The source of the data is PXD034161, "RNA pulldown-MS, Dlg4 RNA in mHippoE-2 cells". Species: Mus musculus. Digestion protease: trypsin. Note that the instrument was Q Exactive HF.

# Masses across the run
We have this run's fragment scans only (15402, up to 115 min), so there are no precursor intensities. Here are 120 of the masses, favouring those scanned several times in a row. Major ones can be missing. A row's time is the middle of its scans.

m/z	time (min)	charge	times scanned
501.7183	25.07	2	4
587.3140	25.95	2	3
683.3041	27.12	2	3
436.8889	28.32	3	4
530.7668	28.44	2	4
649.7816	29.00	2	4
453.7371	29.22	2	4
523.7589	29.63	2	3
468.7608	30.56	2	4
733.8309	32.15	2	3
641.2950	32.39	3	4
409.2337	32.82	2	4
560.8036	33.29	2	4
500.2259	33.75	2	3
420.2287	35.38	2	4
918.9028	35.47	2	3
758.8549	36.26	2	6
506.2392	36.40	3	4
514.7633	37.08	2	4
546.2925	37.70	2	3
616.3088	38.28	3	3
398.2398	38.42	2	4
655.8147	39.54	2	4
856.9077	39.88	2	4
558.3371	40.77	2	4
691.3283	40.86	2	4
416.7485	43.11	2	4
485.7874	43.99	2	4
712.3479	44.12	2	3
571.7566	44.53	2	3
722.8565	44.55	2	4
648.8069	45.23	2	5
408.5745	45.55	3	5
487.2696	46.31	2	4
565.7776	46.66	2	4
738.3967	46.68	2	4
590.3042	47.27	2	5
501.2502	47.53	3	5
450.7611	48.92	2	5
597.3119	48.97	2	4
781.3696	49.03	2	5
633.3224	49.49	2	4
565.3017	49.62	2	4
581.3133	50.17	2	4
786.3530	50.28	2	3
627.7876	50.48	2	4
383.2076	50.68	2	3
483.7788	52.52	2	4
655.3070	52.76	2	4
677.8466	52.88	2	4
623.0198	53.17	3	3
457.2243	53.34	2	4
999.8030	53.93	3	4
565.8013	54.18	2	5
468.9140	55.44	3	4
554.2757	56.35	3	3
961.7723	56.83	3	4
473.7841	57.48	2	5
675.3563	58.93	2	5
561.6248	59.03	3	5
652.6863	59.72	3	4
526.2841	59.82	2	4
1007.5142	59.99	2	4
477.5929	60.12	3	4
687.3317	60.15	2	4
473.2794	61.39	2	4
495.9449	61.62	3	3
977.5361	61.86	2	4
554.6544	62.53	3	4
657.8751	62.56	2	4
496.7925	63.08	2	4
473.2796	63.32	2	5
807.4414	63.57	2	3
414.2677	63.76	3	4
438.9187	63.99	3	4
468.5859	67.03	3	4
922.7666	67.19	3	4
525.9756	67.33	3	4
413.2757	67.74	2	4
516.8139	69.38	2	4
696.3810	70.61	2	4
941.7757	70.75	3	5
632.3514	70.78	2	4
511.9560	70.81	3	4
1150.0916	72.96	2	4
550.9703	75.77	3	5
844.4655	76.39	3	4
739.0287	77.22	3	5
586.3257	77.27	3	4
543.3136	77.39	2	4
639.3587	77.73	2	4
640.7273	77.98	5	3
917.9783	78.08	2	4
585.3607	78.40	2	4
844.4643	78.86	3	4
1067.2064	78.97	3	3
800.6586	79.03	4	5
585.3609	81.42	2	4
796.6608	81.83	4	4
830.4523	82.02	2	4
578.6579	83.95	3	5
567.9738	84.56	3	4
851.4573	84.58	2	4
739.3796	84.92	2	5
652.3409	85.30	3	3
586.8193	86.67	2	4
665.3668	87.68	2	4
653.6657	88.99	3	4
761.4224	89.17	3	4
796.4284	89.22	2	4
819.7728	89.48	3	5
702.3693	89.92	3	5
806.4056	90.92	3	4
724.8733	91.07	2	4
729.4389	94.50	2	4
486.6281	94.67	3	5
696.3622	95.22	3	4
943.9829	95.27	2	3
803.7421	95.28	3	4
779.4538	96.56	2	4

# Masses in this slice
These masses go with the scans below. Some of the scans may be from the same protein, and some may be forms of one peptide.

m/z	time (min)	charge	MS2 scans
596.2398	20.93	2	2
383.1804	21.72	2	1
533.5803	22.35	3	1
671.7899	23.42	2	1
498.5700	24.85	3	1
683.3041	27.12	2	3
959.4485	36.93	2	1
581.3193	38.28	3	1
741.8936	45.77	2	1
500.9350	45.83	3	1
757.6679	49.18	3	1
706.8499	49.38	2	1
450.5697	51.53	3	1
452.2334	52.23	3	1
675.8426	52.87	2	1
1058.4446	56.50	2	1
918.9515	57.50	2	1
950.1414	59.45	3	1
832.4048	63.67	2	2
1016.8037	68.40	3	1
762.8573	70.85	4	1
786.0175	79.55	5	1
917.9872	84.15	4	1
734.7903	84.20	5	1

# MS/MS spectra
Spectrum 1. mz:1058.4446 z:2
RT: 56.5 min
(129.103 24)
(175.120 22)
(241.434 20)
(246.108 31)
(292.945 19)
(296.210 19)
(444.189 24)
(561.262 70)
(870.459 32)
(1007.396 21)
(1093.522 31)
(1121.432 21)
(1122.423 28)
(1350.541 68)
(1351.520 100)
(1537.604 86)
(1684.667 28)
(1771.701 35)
Candidates: {"STGVSFWTQDSDEN[Deamidated]EQER": "probable", "STGVSFWTQDSDENEQ[Deamidated]ER": "outside chance"}
Same sequence; the site is what is uncertain.
Source protein: Protein phosphatase 1 regulatory subunit 12A (Ppp1r12a, Q9DBR7)
Ions assigned for the first candidate: y1 at 175.12 | b3 at 246.11 | y4 at 561.26 | y8 at 1007.40 | y9 at 1122.42 | y11 at 1351.52 | y12 at 1537.60 | b15 at 1684.67 | y14 at 1771.70

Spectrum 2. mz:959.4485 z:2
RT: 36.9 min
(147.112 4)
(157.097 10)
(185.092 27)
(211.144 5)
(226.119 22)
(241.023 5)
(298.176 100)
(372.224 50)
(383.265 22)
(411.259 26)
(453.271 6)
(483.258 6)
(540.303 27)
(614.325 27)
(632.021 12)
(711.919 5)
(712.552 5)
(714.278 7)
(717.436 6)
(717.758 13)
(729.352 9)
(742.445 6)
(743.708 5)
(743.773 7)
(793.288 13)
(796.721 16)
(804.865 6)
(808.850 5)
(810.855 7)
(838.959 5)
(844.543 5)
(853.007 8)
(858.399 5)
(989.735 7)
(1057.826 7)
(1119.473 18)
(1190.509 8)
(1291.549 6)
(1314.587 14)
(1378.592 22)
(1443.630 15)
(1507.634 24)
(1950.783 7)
Candidates: {"SPLIESTANM[Oxidation]EN[Deamidated]NQPQK": "probable"}
Source protein: Protein phosphatase 1 regulatory subunit 12A (Ppp1r12a, Q9DBR7)
Ions assigned: y1 at 147.11 | a2 at 157.10 | b2 at 185.09 | int PL at 211.14 | int QP at 226.12 | b3 at 298.18 | y3 at 372.22 | a4 at 383.27 | b4 at 411.26 | int PLIE at 453.27 | y4-NH3 at 483.26 | b5 at 540.30 | y5 at 614.33 | y6 at 729.35 | y14++ at 810.86 | y7 at 858.40 | y9 at 1119.47 | y10 at 1190.51 | y11 at 1291.55 | y12-CH4SO at 1314.59 | y12 at 1378.59 | y13-CH4SO at 1443.63 | y13 at 1507.63

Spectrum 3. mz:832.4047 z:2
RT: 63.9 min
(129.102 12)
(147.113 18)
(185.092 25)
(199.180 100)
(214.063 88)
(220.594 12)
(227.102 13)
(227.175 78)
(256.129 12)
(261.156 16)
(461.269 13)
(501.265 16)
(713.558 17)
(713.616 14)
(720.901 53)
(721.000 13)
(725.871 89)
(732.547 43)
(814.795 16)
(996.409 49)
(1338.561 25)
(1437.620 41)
Candidates: {"ILVDNLC[Carbamidomethyl]DMETVNK": "probable"}
Source protein: Protein phosphatase 1 regulatory subunit 12A (Ppp1r12a, Q9DBR7)
Ions assigned: y1-H2O at 129.10 | y1 at 147.11 | a2 at 199.18 | b2 at 227.18 | y2 at 261.16 | y4 at 461.27 | y8 at 996.41 | y11 at 1338.56 | y12 at 1437.62

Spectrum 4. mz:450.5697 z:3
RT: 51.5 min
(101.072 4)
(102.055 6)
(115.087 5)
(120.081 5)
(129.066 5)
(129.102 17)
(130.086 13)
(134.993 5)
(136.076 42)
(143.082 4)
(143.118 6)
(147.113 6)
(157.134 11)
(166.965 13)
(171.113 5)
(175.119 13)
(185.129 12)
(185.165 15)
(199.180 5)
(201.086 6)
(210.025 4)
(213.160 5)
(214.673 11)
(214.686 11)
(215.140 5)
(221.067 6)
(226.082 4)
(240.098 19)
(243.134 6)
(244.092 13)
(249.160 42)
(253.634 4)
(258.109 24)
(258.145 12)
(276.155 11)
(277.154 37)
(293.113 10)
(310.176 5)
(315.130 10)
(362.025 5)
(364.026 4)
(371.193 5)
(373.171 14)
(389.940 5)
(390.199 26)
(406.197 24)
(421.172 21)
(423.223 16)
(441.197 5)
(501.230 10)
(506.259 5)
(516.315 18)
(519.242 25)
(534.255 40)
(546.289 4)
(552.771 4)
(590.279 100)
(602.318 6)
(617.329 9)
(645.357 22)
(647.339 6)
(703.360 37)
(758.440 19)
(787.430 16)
Candidates: {"LYEQILAENEK": "secure"}
Source protein: Protein phosphatase 1 regulatory subunit 12A (Ppp1r12a, Q9DBR7)
Ions assigned: imm Q at 101.07 | imm E at 102.06 | y1-H2O at 129.10 | y1-NH3 at 130.09 | imm Y at 136.08 | y1 at 147.11 | int LA-CO at 157.13 | int LA at 185.13 | int AE at 201.09 | int EN-H2O at 226.08 | int EQ-H2O at 240.10 | int EN at 244.09 | a2 at 249.16 | int EQ at 258.11 | y2-H2O at 258.15 | y2 at 276.16 | b2 at 277.15 | int YE at 293.11 | int AEN at 315.13 | int EQI at 371.19 | y3-NH3 at 373.17 | y3 at 390.20 | b3 at 406.20 | int YEQ at 421.17 | y4-H2O at 501.23 | a4 at 506.26 | y4 at 519.24 | b4 at 534.26 | y5 at 590.28 | b5 at 647.34 | y6 at 703.36

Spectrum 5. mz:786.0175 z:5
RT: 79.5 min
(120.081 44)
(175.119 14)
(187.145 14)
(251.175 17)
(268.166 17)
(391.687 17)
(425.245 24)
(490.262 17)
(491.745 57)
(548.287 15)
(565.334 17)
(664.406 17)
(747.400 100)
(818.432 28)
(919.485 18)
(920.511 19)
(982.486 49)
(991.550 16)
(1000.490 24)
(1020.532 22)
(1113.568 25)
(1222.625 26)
Candidates: {"EKDSAPTAVTIPVAPTVVNAAAPSTTTLTTTTAGTVSEVR": "uncertain"}
Source protein: Protein phosphatase 1 regulatory subunit 12A (Ppp1r12a, Q9DBR7), if the peptide is right
Ions assigned: y1 at 175.12 | int PVA at 268.17 | b8-H2O++ at 391.69 | y4 at 490.26 | b10-H2O++ at 491.75 | b11-H2O++ at 548.29 | int PVAPTV at 565.33 | y7 at 747.40 | y8 at 818.43 | y9 at 919.49 | b10-H2O at 982.49 | b10 at 1000.49 | y10 at 1020.53 | b11 at 1113.57 | y12 at 1222.63

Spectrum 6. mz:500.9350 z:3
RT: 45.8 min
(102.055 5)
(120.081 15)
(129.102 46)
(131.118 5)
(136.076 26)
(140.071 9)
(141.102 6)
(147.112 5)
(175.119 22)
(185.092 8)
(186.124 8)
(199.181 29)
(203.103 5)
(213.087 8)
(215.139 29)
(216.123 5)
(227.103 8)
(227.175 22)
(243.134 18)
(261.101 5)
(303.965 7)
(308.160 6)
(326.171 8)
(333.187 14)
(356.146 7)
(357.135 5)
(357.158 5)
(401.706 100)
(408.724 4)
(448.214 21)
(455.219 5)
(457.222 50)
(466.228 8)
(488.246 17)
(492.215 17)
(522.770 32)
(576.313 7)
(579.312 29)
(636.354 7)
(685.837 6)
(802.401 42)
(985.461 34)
Candidates: {"ETLIIEPEKN[Deamidated]ASR": "secure"}
Source protein: Protein phosphatase 1 regulatory subunit 12A (Ppp1r12a, Q9DBR7)
Ions assigned: a1 at 102.06 | y1 at 175.12 | int LI-CO at 199.18 | a2 at 203.10 | b2-H2O at 213.09 | int TL at 215.14 | int EP at 227.10 | int LI at 227.18 | int IE at 243.13 | b3-H2O at 326.17 | y3 at 333.19 | int EPE at 356.15 | y7++ at 401.71 | y4 at 448.21 | y8-H2O++ at 457.22 | y8++ at 466.23 | y9++ at 522.77 | y5 at 576.31 | y10++ at 579.31 | y7 at 802.40

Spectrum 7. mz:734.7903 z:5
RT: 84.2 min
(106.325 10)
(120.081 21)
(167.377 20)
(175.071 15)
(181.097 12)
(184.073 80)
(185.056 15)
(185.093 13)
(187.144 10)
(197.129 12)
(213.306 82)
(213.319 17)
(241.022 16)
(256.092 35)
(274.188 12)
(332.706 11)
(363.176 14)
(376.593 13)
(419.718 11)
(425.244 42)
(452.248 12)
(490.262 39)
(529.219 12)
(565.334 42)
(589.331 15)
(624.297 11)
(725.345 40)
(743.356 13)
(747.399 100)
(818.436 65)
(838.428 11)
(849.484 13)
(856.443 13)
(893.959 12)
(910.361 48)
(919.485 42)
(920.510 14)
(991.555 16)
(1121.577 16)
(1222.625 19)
Candidates: {"DSAPTAVTIPVAPTVVNAAAPSTTTLTTTTAGTVSEVR at M+1": "probable"}
Source protein: Protein phosphatase 1 regulatory subunit 12A (Ppp1r12a, Q9DBR7)
Ions assigned: a2 at 175.07 | b2-H2O at 185.06 | int PS at 185.09 | int PV at 197.13 | b3-H2O at 256.09 | y2 at 274.19 | y4 at 490.26 | int PVAPTV at 565.33 | y5 at 589.33 | b7-H2O at 624.30 | b8-H2O at 725.35 | b8 at 743.36 | y7 at 747.40 | y8 at 818.44 | b9-H2O at 838.43 | b9 at 856.44 | y9 at 919.49 | y11 at 1121.58 | y12 at 1222.63

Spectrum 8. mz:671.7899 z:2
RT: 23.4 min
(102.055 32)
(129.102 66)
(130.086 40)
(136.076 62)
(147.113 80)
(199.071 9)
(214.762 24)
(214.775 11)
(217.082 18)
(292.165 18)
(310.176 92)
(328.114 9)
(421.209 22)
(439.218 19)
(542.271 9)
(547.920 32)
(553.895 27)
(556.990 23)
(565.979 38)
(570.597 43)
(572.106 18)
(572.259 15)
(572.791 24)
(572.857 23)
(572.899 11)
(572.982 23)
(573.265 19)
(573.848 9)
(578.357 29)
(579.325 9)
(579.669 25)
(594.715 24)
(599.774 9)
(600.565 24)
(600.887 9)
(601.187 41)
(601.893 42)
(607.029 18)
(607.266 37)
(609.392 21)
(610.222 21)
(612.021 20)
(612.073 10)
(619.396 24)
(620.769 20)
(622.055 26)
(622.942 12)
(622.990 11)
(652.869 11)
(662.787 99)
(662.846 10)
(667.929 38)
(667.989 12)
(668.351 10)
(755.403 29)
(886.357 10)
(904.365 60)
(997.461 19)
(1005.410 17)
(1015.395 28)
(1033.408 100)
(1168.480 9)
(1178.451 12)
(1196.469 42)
Candidates: {"ESEASREDEYK": "secure"}
Source protein: Protein phosphatase 1 regulatory subunit 12A (Ppp1r12a, Q9DBR7)
Ions assigned: a1 at 102.06 | y1-H2O at 129.10 | y1-NH3 at 130.09 | imm Y at 136.08 | y1 at 147.11 | b2-H2O at 199.07 | b2 at 217.08 | y2-H2O at 292.17 | y2 at 310.18 | b3-H2O at 328.11 | y3-H2O at 421.21 | y3 at 439.22 | y10++ at 607.27 | p-H2O++ at 662.79 | b8-H2O at 886.36 | b8 at 904.37 | y8 at 997.46 | a9 at 1005.41 | b9-H2O at 1015.40 | b9 at 1033.41 | a10 at 1168.48 | b10-H2O at 1178.45 | b10 at 1196.47

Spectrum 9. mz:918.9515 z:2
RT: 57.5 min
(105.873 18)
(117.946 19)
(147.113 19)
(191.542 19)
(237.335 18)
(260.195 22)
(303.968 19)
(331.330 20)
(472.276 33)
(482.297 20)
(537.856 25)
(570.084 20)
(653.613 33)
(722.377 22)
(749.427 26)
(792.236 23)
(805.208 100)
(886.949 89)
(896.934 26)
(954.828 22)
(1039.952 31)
Candidates: {"ISEM[Oxidation]EEELKM[Oxidation]LPDLK": "uncertain"}
Source protein: Protein phosphatase 1 regulatory subunit 12A (Ppp1r12a, Q9DBR7), if the peptide is right
Ions assigned: y1 at 147.11 | y2 at 260.20 | y4 at 472.28 | p-CH4SO++ at 886.95

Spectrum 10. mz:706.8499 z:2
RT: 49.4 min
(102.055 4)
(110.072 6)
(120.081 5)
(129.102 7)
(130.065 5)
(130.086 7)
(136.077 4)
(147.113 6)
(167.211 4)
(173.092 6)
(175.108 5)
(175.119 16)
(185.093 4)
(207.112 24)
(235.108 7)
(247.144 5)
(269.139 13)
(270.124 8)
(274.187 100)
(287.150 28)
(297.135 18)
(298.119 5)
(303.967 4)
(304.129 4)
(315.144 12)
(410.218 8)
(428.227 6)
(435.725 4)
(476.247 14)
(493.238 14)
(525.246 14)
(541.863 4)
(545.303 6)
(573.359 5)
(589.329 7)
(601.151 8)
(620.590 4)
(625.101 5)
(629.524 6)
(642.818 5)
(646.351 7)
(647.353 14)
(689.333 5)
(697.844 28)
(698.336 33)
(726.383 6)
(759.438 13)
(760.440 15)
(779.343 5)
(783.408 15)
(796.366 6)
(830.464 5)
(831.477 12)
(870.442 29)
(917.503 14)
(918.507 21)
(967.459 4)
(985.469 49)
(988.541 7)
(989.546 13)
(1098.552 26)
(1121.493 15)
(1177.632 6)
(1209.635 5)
Candidates: {"QWLN[Deamidated]SGHISDVR": "secure"}
Source protein: Protein phosphatase 1 regulatory subunit 12A (Ppp1r12a, Q9DBR7)
Ions assigned: imm H at 110.07 | y1 at 175.12 | y2 at 274.19 | a2 at 287.15 | b2-H2O at 297.14 | b2-NH3 at 298.12 | b2 at 315.14 | b3-H2O at 410.22 | b3 at 428.23 | y8++ at 435.73 | y4 at 476.25 | y9++ at 493.24 | b4-H2O at 525.25 | y5 at 589.33 | y11++ at 642.82 | p-H2O++ at 697.84 | p-NH3++ at 698.34 | y6 at 726.38 | y7 at 783.41 | y8 at 870.44 | y9-H2O at 967.46 | y9 at 985.47 | y10 at 1098.55 | b10-H2O at 1121.49

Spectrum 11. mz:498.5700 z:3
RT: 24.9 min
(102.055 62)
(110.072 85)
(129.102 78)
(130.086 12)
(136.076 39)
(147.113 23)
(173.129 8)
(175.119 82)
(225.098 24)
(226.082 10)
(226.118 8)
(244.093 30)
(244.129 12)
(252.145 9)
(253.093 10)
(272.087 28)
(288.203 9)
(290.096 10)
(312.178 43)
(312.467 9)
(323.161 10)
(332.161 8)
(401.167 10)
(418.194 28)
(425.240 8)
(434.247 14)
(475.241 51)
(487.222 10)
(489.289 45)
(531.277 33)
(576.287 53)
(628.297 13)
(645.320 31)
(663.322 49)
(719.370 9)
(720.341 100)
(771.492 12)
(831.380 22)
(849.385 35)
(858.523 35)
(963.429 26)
Candidates: {"KN[Deamidated]SSINEGSTYHR": "secure"}
Source protein: Protein phosphatase 1 regulatory subunit 12A (Ppp1r12a, Q9DBR7)
Ions assigned: imm E at 102.06 | imm H at 110.07 | imm Y at 136.08 | y1 at 175.12 | int NE-H2O at 226.08 | b2-H2O at 226.12 | int NE at 244.09 | b2 at 244.13 | int N[Deamidated]SS-H2O at 272.09 | int N[Deamidated]SS at 290.10 | y2 at 312.18 | b6++ at 323.16 | y5++ at 332.16 | b4-NH3 at 401.17 | b4 at 418.19 | y3 at 475.24 | b5 at 531.28 | y4 at 576.29 | b6-NH3 at 628.30 | b6 at 645.32 | y5 at 663.32 | y6 at 720.34 | b8 at 831.38 | y7 at 849.39 | y8 at 963.43

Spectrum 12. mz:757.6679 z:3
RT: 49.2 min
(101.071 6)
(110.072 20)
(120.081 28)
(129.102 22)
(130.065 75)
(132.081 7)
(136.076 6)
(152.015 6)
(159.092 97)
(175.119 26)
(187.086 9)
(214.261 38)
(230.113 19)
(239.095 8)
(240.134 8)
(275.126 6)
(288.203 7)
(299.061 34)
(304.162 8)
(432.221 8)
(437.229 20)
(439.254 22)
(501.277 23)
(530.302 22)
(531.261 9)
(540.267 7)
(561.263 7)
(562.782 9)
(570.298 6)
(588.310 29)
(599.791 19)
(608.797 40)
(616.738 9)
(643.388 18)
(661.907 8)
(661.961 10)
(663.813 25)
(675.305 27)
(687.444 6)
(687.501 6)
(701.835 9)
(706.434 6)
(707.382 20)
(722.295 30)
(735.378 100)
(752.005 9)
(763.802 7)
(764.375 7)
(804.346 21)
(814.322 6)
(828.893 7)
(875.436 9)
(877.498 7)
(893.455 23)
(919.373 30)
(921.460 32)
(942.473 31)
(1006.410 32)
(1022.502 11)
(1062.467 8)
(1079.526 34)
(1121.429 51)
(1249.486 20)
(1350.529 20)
Candidates: {"RSTGVSFWTQDSDENEQER": "secure"}
Source protein: Protein phosphatase 1 regulatory subunit 12A (Ppp1r12a, Q9DBR7)
Ions assigned: imm Q at 101.07 | imm F at 120.08 | imm W at 159.09 | y1 at 175.12 | int TQ at 230.11 | y2 at 304.16 | y3 at 432.22 | b5 at 501.28 | y4 at 561.26 | b6-H2O at 570.30 | b6 at 588.31 | y10-NH3++ at 616.74 | y5 at 675.31 | a7 at 707.38 | b7 at 735.38 | y6 at 804.35 | y7 at 919.37 | b8 at 921.46 | y8 at 1006.41 | b9 at 1022.50 | y9 at 1121.43 | y10 at 1249.49 | y11 at 1350.53

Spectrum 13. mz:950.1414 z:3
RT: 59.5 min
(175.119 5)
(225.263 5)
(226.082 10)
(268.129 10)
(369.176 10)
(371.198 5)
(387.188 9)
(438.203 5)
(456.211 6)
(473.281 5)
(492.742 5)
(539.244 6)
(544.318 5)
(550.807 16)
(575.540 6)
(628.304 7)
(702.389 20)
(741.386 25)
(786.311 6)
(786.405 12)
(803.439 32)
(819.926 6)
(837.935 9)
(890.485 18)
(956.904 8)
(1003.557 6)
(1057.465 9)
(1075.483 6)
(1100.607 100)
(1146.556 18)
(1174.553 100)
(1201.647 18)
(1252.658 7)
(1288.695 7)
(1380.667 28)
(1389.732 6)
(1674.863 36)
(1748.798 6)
Candidates: {"RQDDLISC[Carbamidomethyl]SVPSTTSTPTVTSAAGLQR": "secure"}
Source protein: Protein phosphatase 1 regulatory subunit 12A (Ppp1r12a, Q9DBR7)
Ions assigned: y1 at 175.12 | b6++ at 371.20 | int PSTT at 387.19 | y4 at 473.28 | y5 at 544.32 | y11++ at 550.81 | b5 at 628.30 | y7 at 702.39 | b6 at 741.39 | y8-NH3 at 786.41 | y8 at 803.44 | y17++ at 837.94 | y10 at 1003.56 | b9-H2O at 1057.47 | b9 at 1075.48 | y11 at 1100.61 | a10 at 1146.56 | b10 at 1174.55 | y12 at 1201.65 | y13 at 1288.70 | y14 at 1389.73 | y17 at 1674.86 | b16 at 1748.80

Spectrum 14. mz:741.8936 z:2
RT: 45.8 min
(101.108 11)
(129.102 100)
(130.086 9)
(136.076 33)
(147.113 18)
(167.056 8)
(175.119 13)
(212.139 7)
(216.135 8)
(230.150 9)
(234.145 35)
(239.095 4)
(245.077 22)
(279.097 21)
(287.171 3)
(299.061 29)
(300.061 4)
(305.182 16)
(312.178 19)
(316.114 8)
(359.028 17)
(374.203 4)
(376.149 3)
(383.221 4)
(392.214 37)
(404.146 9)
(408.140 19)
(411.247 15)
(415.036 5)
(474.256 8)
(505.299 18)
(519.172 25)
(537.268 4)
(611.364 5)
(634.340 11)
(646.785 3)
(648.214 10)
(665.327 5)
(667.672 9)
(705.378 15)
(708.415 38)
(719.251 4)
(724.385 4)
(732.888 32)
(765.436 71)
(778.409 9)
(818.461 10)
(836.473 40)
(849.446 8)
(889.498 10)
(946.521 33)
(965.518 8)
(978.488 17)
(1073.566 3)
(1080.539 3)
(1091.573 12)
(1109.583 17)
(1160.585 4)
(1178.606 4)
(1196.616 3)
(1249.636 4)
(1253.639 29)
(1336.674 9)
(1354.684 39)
Candidates: {"KTGSYGALAEISASK": "secure"}
Source protein: Protein phosphatase 1 regulatory subunit 12A (Ppp1r12a, Q9DBR7)
Ions assigned: a1 at 101.11 | y1-H2O at 129.10 | y1-NH3 at 130.09 | imm Y at 136.08 | y1 at 147.11 | b2-H2O at 212.14 | y2-H2O at 216.14 | b2 at 230.15 | y2 at 234.15 | b3 at 287.17 | y3 at 305.18 | b4 at 374.20 | y4 at 392.21 | y5 at 505.30 | b5 at 537.27 | y6 at 634.34 | b7 at 665.33 | y7 at 705.38 | p-H2O++ at 732.89 | b8 at 778.41 | y8 at 818.46 | b9 at 849.45 | y9 at 889.50 | y10 at 946.52 | b10 at 978.49 | b11-H2O at 1073.57 | b11 at 1091.57 | y11 at 1109.58 | b12-H2O at 1160.59 | b12 at 1178.61 | y12 at 1196.62 | b13 at 1249.64 | y13 at 1253.64 | b14 at 1336.67 | y14 at 1354.68

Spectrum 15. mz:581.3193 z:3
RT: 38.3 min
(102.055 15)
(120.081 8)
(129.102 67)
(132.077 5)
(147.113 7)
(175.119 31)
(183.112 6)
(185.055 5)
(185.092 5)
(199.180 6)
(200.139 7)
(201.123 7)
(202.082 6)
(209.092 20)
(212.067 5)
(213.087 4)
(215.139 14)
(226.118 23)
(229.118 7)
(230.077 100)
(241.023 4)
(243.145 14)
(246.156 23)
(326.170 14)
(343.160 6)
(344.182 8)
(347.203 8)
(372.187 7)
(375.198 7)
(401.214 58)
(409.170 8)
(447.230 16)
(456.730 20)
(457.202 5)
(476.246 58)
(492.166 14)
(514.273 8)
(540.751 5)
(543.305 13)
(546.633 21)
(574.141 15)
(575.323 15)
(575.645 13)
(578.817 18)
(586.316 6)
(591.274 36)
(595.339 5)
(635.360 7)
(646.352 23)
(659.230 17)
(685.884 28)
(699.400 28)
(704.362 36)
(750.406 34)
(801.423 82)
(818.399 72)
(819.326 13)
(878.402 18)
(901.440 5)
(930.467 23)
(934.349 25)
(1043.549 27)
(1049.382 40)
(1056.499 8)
Candidates: {"NKETLIIEPEKNASR": "secure"}
Source protein: Protein phosphatase 1 regulatory subunit 12A (Ppp1r12a, Q9DBR7)
Ions assigned: imm E at 102.06 | y1 at 175.12 | b2-NH3 at 226.12 | b2 at 243.15 | int ETL-H2O at 326.17 | int ETL at 344.18 | b3 at 372.19 | y7++ at 401.21 | y4 at 447.23 | y8-H2O++ at 456.73 | y14+++ at 543.31 | y5 at 575.32 | p-NH3+++ at 575.65 | y10++ at 578.82 | b5 at 586.32 | y11++ at 635.36 | y12++ at 685.88 | b6 at 699.40 | y6 at 704.36 | y13++ at 750.41 | y7 at 801.42 | y8 at 930.47 | y9 at 1043.55

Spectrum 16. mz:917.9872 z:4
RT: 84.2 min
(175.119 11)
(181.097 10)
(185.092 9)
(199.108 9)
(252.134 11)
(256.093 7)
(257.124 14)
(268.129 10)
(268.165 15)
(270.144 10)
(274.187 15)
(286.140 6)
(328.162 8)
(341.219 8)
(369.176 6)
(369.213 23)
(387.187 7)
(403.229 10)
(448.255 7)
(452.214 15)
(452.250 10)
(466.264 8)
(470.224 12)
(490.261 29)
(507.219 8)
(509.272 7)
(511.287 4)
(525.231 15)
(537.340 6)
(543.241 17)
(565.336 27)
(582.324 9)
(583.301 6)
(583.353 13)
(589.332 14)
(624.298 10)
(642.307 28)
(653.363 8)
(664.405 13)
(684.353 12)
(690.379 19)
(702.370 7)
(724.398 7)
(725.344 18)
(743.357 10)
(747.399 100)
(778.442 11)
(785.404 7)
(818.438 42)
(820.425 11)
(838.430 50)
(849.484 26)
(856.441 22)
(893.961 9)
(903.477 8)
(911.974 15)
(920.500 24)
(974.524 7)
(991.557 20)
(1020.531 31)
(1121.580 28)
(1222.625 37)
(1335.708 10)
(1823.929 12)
Candidates: {"DSAPTAVTIPVAPTVVNAAAPSTTTLTTTTAGTVSEVR": "probable"}
Source protein: Protein phosphatase 1 regulatory subunit 12A (Ppp1r12a, Q9DBR7)
Ions assigned: y1 at 175.12 | int PT-H2O at 181.10 | int PS at 185.09 | int PT at 199.11 | int APT-H2O at 252.13 | b3-H2O at 256.09 | int NAA at 257.12 | int PST-H2O at 268.13 | int PVA at 268.17 | int APT at 270.14 | y2 at 274.19 | int PST at 286.14 | int NAAA at 328.16 | int PTAV at 369.21 | int PSTT at 387.19 | y3 at 403.23 | int PVAPT at 466.26 | y4 at 490.26 | int PTVVN at 511.29 | b6-H2O at 525.23 | b6 at 543.24 | int PVAPTV at 565.34 | int PTVVNA at 582.32 | y5 at 589.33 | b7-H2O at 624.30 | b7 at 642.31 | y6 at 690.38 | b8-H2O at 725.34 | b8 at 743.36 | y7 at 747.40 | y8 at 818.44 | b9-H2O at 838.43 | b9 at 856.44 | y18++ at 911.97 | y10 at 1020.53 | y11 at 1121.58 | y12 at 1222.63 | y13 at 1335.71

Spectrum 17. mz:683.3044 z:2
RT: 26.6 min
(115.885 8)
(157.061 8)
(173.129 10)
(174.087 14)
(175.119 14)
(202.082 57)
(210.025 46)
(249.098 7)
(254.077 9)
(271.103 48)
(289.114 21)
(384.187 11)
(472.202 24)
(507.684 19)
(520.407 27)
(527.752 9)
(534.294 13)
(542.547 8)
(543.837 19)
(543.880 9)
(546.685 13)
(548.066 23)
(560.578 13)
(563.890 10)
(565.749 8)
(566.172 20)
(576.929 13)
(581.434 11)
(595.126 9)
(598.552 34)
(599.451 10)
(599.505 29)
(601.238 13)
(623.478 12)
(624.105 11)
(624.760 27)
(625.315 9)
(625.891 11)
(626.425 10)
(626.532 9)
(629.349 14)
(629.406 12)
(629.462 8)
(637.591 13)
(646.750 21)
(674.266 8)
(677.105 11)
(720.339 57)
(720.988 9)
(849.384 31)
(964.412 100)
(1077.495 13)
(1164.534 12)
Compared with scan 11, this peptide measures about 128.09 Da lighter. Recurring here: scan 11's y1, y6 and y7.
Candidates: {"NSSIN[Deamidated]EGSTYHR": "secure"}
Source protein: Protein phosphatase 1 regulatory subunit 12A (Ppp1r12a, Q9DBR7)
Ions assigned: a2 at 174.09 | y1 at 175.12 | b2 at 202.08 | b3-H2O at 271.10 | b3 at 289.11 | b4-H2O at 384.19 | y6 at 720.34 | y7 at 849.38 | y8 at 964.41 | y9 at 1077.50 | y10 at 1164.53

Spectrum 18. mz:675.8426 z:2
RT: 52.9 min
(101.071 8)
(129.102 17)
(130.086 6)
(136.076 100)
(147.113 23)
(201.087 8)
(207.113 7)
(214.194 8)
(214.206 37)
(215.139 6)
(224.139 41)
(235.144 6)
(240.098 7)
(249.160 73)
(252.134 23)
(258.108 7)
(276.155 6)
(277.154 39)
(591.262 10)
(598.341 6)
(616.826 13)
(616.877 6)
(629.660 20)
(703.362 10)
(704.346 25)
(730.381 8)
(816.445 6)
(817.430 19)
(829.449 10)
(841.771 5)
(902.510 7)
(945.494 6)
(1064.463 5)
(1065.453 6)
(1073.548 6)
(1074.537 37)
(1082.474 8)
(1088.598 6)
Against scan 4, the neutral mass is about 0.98 Da heavier. The peaks in common include that scan's b2, y1 and y2. Shifted by that mass: scan 4's y5 to 591.26, y6 to 704.35.
Candidates: {"LYEQILAEN[Deamidated]EK": "probable"}
Source protein: Protein phosphatase 1 regulatory subunit 12A (Ppp1r12a, Q9DBR7)
Ions assigned: imm Q at 101.07 | y1-H2O at 129.10 | y1-NH3 at 130.09 | imm Y at 136.08 | y1 at 147.11 | int AE at 201.09 | int EQ-H2O at 240.10 | a2 at 249.16 | int EQ at 258.11 | y2 at 276.16 | b2 at 277.15 | y5 at 591.26 | y6 at 704.35 | y7 at 817.43 | y8 at 945.49 | y9 at 1074.54

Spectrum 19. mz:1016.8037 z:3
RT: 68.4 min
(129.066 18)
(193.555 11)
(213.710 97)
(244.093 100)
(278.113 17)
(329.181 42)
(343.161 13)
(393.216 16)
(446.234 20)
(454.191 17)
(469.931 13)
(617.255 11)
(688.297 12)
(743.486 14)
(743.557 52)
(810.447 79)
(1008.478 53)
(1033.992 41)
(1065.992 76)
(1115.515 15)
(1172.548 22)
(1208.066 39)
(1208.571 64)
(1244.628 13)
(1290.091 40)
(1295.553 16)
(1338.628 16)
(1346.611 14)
Candidates: {"GADINYANVDGLTALHQAC[Carbamidomethyl]IDDNVDM[Oxidation]VK": "probable"}
Source protein: Protein phosphatase 1 regulatory subunit 12A (Ppp1r12a, Q9DBR7)
Ions assigned: b2 at 129.07 | b3 at 244.09 | int NY at 278.11 | int DIN at 343.16 | y3 at 393.22 | b5-NH3 at 454.19 | b6-NH3 at 617.26 | b7-NH3 at 688.30 | y18++ at 1008.48 | y19-CH4SO++ at 1033.99 | y19++ at 1065.99 | y21++ at 1172.55 | y22++ at 1208.07 | y22++ 13C at 1208.57 | y11 at 1295.55 | y24++ at 1346.61

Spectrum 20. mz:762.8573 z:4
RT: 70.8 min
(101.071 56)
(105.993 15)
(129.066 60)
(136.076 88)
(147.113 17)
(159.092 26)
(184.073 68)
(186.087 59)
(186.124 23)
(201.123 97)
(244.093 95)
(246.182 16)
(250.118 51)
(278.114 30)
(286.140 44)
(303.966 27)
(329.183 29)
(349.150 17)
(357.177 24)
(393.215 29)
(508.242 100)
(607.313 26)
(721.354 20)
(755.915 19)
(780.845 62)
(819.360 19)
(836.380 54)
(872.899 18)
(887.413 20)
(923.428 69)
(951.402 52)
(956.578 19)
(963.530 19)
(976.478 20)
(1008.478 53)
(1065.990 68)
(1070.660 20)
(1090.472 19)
Same neutral mass as scan 19, in a different charge state, but 2 min later. Shared peaks include scan 19's b2, b3, y3, y18++ and y19++.
Candidates: {"GADINYANVDGLTALHQAC[Carbamidomethyl]IDDNVDM[Oxidation]VK": "secure"}
Source protein: Protein phosphatase 1 regulatory subunit 12A (Ppp1r12a, Q9DBR7)
Ions assigned: a2 at 101.07 | b2 at 129.07 | imm Y at 136.08 | y1 at 147.11 | int AN at 186.09 | b3 at 244.09 | y2 at 246.18 | int NY-CO at 250.12 | int NY at 278.11 | int DGL at 286.14 | a4 at 329.18 | int NYA at 349.15 | b4 at 357.18 | y3 at 393.22 | y4 at 508.24 | y5 at 607.31 | y6 at 721.35 | y13++ at 780.85 | b8 at 819.36 | y7 at 836.38 | y15++ at 872.90 | y8-CH4SO at 887.41 | y16++ at 923.43 | y8 at 951.40 | y18-CH4SO++ at 976.48 | y18++ at 1008.48 | y19++ at 1065.99 | b11 at 1090.47

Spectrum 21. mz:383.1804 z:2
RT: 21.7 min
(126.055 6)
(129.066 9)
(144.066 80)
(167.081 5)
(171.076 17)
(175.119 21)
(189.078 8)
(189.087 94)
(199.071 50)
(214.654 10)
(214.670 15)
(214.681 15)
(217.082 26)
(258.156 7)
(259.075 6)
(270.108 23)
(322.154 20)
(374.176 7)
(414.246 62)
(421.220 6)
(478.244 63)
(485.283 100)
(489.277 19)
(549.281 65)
Candidates: {"DTAGVM[Oxidation]R": "secure"}
Source protein: Protein phosphatase 1 regulatory subunit 12A (Ppp1r12a, Q9DBR7)
Ions assigned: int AG at 129.07 | y1 at 175.12 | a2 at 189.09 | b2-H2O at 199.07 | b2 at 217.08 | y2-CH4SO at 258.16 | b3-H2O at 270.11 | y2 at 322.15 | p-H2O++ at 374.18 | y4-CH4SO at 414.25 | y3 at 421.22 | y4 at 478.24 | y5-CH4SO at 485.28 | y5 at 549.28

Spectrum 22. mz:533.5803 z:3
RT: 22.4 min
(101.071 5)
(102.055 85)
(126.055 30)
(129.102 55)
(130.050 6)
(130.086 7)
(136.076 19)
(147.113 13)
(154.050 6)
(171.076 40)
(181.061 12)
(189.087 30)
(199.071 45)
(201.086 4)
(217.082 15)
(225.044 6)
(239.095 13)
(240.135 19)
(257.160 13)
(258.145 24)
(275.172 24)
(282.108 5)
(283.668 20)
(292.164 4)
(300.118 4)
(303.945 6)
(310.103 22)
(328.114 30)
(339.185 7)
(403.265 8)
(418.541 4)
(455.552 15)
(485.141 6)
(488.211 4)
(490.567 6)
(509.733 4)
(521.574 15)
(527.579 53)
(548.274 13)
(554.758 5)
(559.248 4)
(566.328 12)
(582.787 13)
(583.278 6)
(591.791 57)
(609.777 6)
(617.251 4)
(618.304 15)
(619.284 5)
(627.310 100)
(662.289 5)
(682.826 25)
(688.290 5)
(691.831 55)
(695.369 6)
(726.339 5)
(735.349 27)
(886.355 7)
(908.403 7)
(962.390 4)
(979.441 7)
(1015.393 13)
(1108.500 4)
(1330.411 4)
Against scan 8, the neutral mass is about 256.15 Da heavier. The peaks in common include that scan's b2 and y1. Shifted by that mass, divided by the ion's charge: scan 8's y2 to 566.33 (y4 here), y3 to 695.37 (y5 here), y10++ to 735.35 (y12++ here).
Candidates: {"ESEASREDEYKQK": "secure"}
Source protein: Protein phosphatase 1 regulatory subunit 12A (Ppp1r12a, Q9DBR7)
Ions assigned: imm Q at 101.07 | a1 at 102.06 | y1-H2O at 129.10 | y1-NH3 at 130.09 | imm Y at 136.08 | y1 at 147.11 | a2 at 189.09 | b2-H2O at 199.07 | int EA at 201.09 | b2 at 217.08 | y2-H2O at 257.16 | y2-NH3 at 258.15 | y2 at 275.17 | y4++ at 283.67 | int YK at 292.16 | b3-H2O at 328.11 | y5-H2O++ at 339.19 | y3 at 403.27 | y10+++ at 418.54 | int SRED at 488.21 | y12+++ at 490.57 | p-H2O+++ at 527.58 | y8++ at 548.27 | y4 at 566.33 | y9-H2O++ at 582.79 | y9-NH3++ at 583.28 | y9++ at 591.79 | y10-H2O++ at 618.30 | y10++ at 627.31 | y11-H2O++ at 682.83 | y11++ at 691.83 | y5 at 695.37 | y12-H2O++ at 726.34 | y12++ at 735.35 | b8-H2O at 886.36 | b9-H2O at 1015.39

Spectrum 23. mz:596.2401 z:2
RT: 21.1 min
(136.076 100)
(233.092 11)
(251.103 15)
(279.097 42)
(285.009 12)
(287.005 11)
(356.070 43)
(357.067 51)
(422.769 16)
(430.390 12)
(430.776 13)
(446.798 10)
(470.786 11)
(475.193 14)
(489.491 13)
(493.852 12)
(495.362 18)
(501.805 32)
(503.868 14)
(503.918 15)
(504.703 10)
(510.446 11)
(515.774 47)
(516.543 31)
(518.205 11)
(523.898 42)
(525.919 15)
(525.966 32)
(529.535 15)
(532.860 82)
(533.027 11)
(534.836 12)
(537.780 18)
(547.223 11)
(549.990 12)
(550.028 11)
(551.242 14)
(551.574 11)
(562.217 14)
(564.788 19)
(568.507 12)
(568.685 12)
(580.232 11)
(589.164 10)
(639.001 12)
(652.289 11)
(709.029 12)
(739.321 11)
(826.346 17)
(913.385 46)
Candidates: {"YDSSSTSSSDR": "secure"}
Source protein: Protein phosphatase 1 regulatory subunit 12A (Ppp1r12a, Q9DBR7)
Ions assigned: imm Y at 136.08 | a2 at 251.10 | b2 at 279.10 | y5 at 551.24 | y6 at 652.29 | y7 at 739.32 | y8 at 826.35 | y9 at 913.39

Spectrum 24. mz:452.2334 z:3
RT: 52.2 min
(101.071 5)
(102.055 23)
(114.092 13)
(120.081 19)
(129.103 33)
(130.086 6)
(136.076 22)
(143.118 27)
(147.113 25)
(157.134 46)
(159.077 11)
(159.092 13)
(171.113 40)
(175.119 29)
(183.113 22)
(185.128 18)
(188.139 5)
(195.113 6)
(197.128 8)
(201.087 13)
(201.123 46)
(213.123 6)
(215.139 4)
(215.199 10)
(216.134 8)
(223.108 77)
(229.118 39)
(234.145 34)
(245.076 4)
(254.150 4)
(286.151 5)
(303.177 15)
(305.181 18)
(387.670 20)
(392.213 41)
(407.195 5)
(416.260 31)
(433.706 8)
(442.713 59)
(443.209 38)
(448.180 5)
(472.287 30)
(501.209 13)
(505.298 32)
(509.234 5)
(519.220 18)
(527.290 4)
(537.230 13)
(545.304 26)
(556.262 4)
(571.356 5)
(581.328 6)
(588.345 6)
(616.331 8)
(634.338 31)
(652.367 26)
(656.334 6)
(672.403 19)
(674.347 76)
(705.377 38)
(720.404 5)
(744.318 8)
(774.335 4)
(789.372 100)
Against scan 14, the neutral mass is about 128.09 Da lighter. The peaks in common include scan 14's y1, y2, y3, y4, y5, y6 and y7. Moved by the same mass: that scan's b3 to 159.08 (b2 here), b7 to 537.23 (b6 here).
Candidates: {"TGSYGALAEISASK": "secure"}
Source protein: Protein phosphatase 1 regulatory subunit 12A (Ppp1r12a, Q9DBR7)
Ions assigned: imm E at 102.06 | y1-H2O at 129.10 | y1-NH3 at 130.09 | imm Y at 136.08 | y1 at 147.11 | b2 at 159.08 | y2-H2O at 216.13 | y2 at 234.15 | y3 at 305.18 | y4 at 392.21 | b5-H2O at 448.18 | y5 at 505.30 | a6 at 509.23 | b6-H2O at 519.22 | b6 at 537.23 | y6-H2O at 616.33 | y6 at 634.34 | y7 at 705.38

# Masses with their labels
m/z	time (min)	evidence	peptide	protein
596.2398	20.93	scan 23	YDSSSTSSSDR	Ppp1r12a
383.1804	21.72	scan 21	DTAGVM[Oxidation]R	Ppp1r12a
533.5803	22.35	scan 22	ESEASREDEYKQK	Ppp1r12a
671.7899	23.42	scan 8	ESEASREDEYK	Ppp1r12a
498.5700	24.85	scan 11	KN[Deamidated]SSINEGSTYHR	Ppp1r12a
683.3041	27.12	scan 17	NSSIN[Deamidated]EGSTYHR	Ppp1r12a
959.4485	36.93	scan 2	SPLIESTANM[Oxidation]EN[Deamidated]NQPQK	Ppp1r12a
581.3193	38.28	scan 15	NKETLIIEPEKNASR	Ppp1r12a
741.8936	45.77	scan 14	KTGSYGALAEISASK	Ppp1r12a
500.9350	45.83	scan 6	ETLIIEPEKN[Deamidated]ASR	Ppp1r12a
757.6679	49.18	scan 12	RSTGVSFWTQDSDENEQER	Ppp1r12a
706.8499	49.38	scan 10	QWLN[Deamidated]SGHISDVR	Ppp1r12a
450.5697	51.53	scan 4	LYEQILAENEK	Ppp1r12a
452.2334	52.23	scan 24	TGSYGALAEISASK	Ppp1r12a
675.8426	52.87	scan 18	LYEQILAEN[Deamidated]EK	Ppp1r12a
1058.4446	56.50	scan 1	STGVSFWTQDSDEN[Deamidated]EQER (site uncertain)	Ppp1r12a
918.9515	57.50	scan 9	ISEM[Oxidation]EEELKM[Oxidation]LPDLK (uncertain)	Ppp1r12a, if the peptide is right
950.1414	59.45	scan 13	RQDDLISC[Carbamidomethyl]SVPSTTSTPTVTSAAGLQR	Ppp1r12a
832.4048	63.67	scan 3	ILVDNLC[Carbamidomethyl]DMETVNK	Ppp1r12a
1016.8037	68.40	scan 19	GADINYANVDGLTALHQAC[Carbamidomethyl]IDDNVDM[Oxidation]VK	Ppp1r12a
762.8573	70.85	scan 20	GADINYANVDGLTALHQAC[Carbamidomethyl]IDDNVDM[Oxidation]VK	Ppp1r12a
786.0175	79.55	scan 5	EKDSAPTAVTIPVAPTVVNAAAPSTTTLTTTTAGTVSEVR (uncertain)	Ppp1r12a, if the peptide is right
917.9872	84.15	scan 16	DSAPTAVTIPVAPTVVNAAAPSTTTLTTTTAGTVSEVR	Ppp1r12a
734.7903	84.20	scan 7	DSAPTAVTIPVAPTVVNAAAPSTTTLTTTTAGTVSEVR at M+1	Ppp1r12a

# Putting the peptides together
- Scans 1, 2, 3, 4, 6, 7, 8, 10, 11, 12, 13, 14, 15, 16, 17, 18, 19, 20, 21, 22, 23 and 24: 19 peptides of Protein phosphatase 1 regulatory subunit 12A (Ppp1r12a, Q9DBR7). These scans cover residues 63-90, 183-194, 250-263, 299-315, 319-333, 442-456, 463-469, 539-551, 558-584, 624-661, 743-755, 850-868, 889-899 and 934-944 of its 1029 residues. Scans 5 and 9 may belong here too.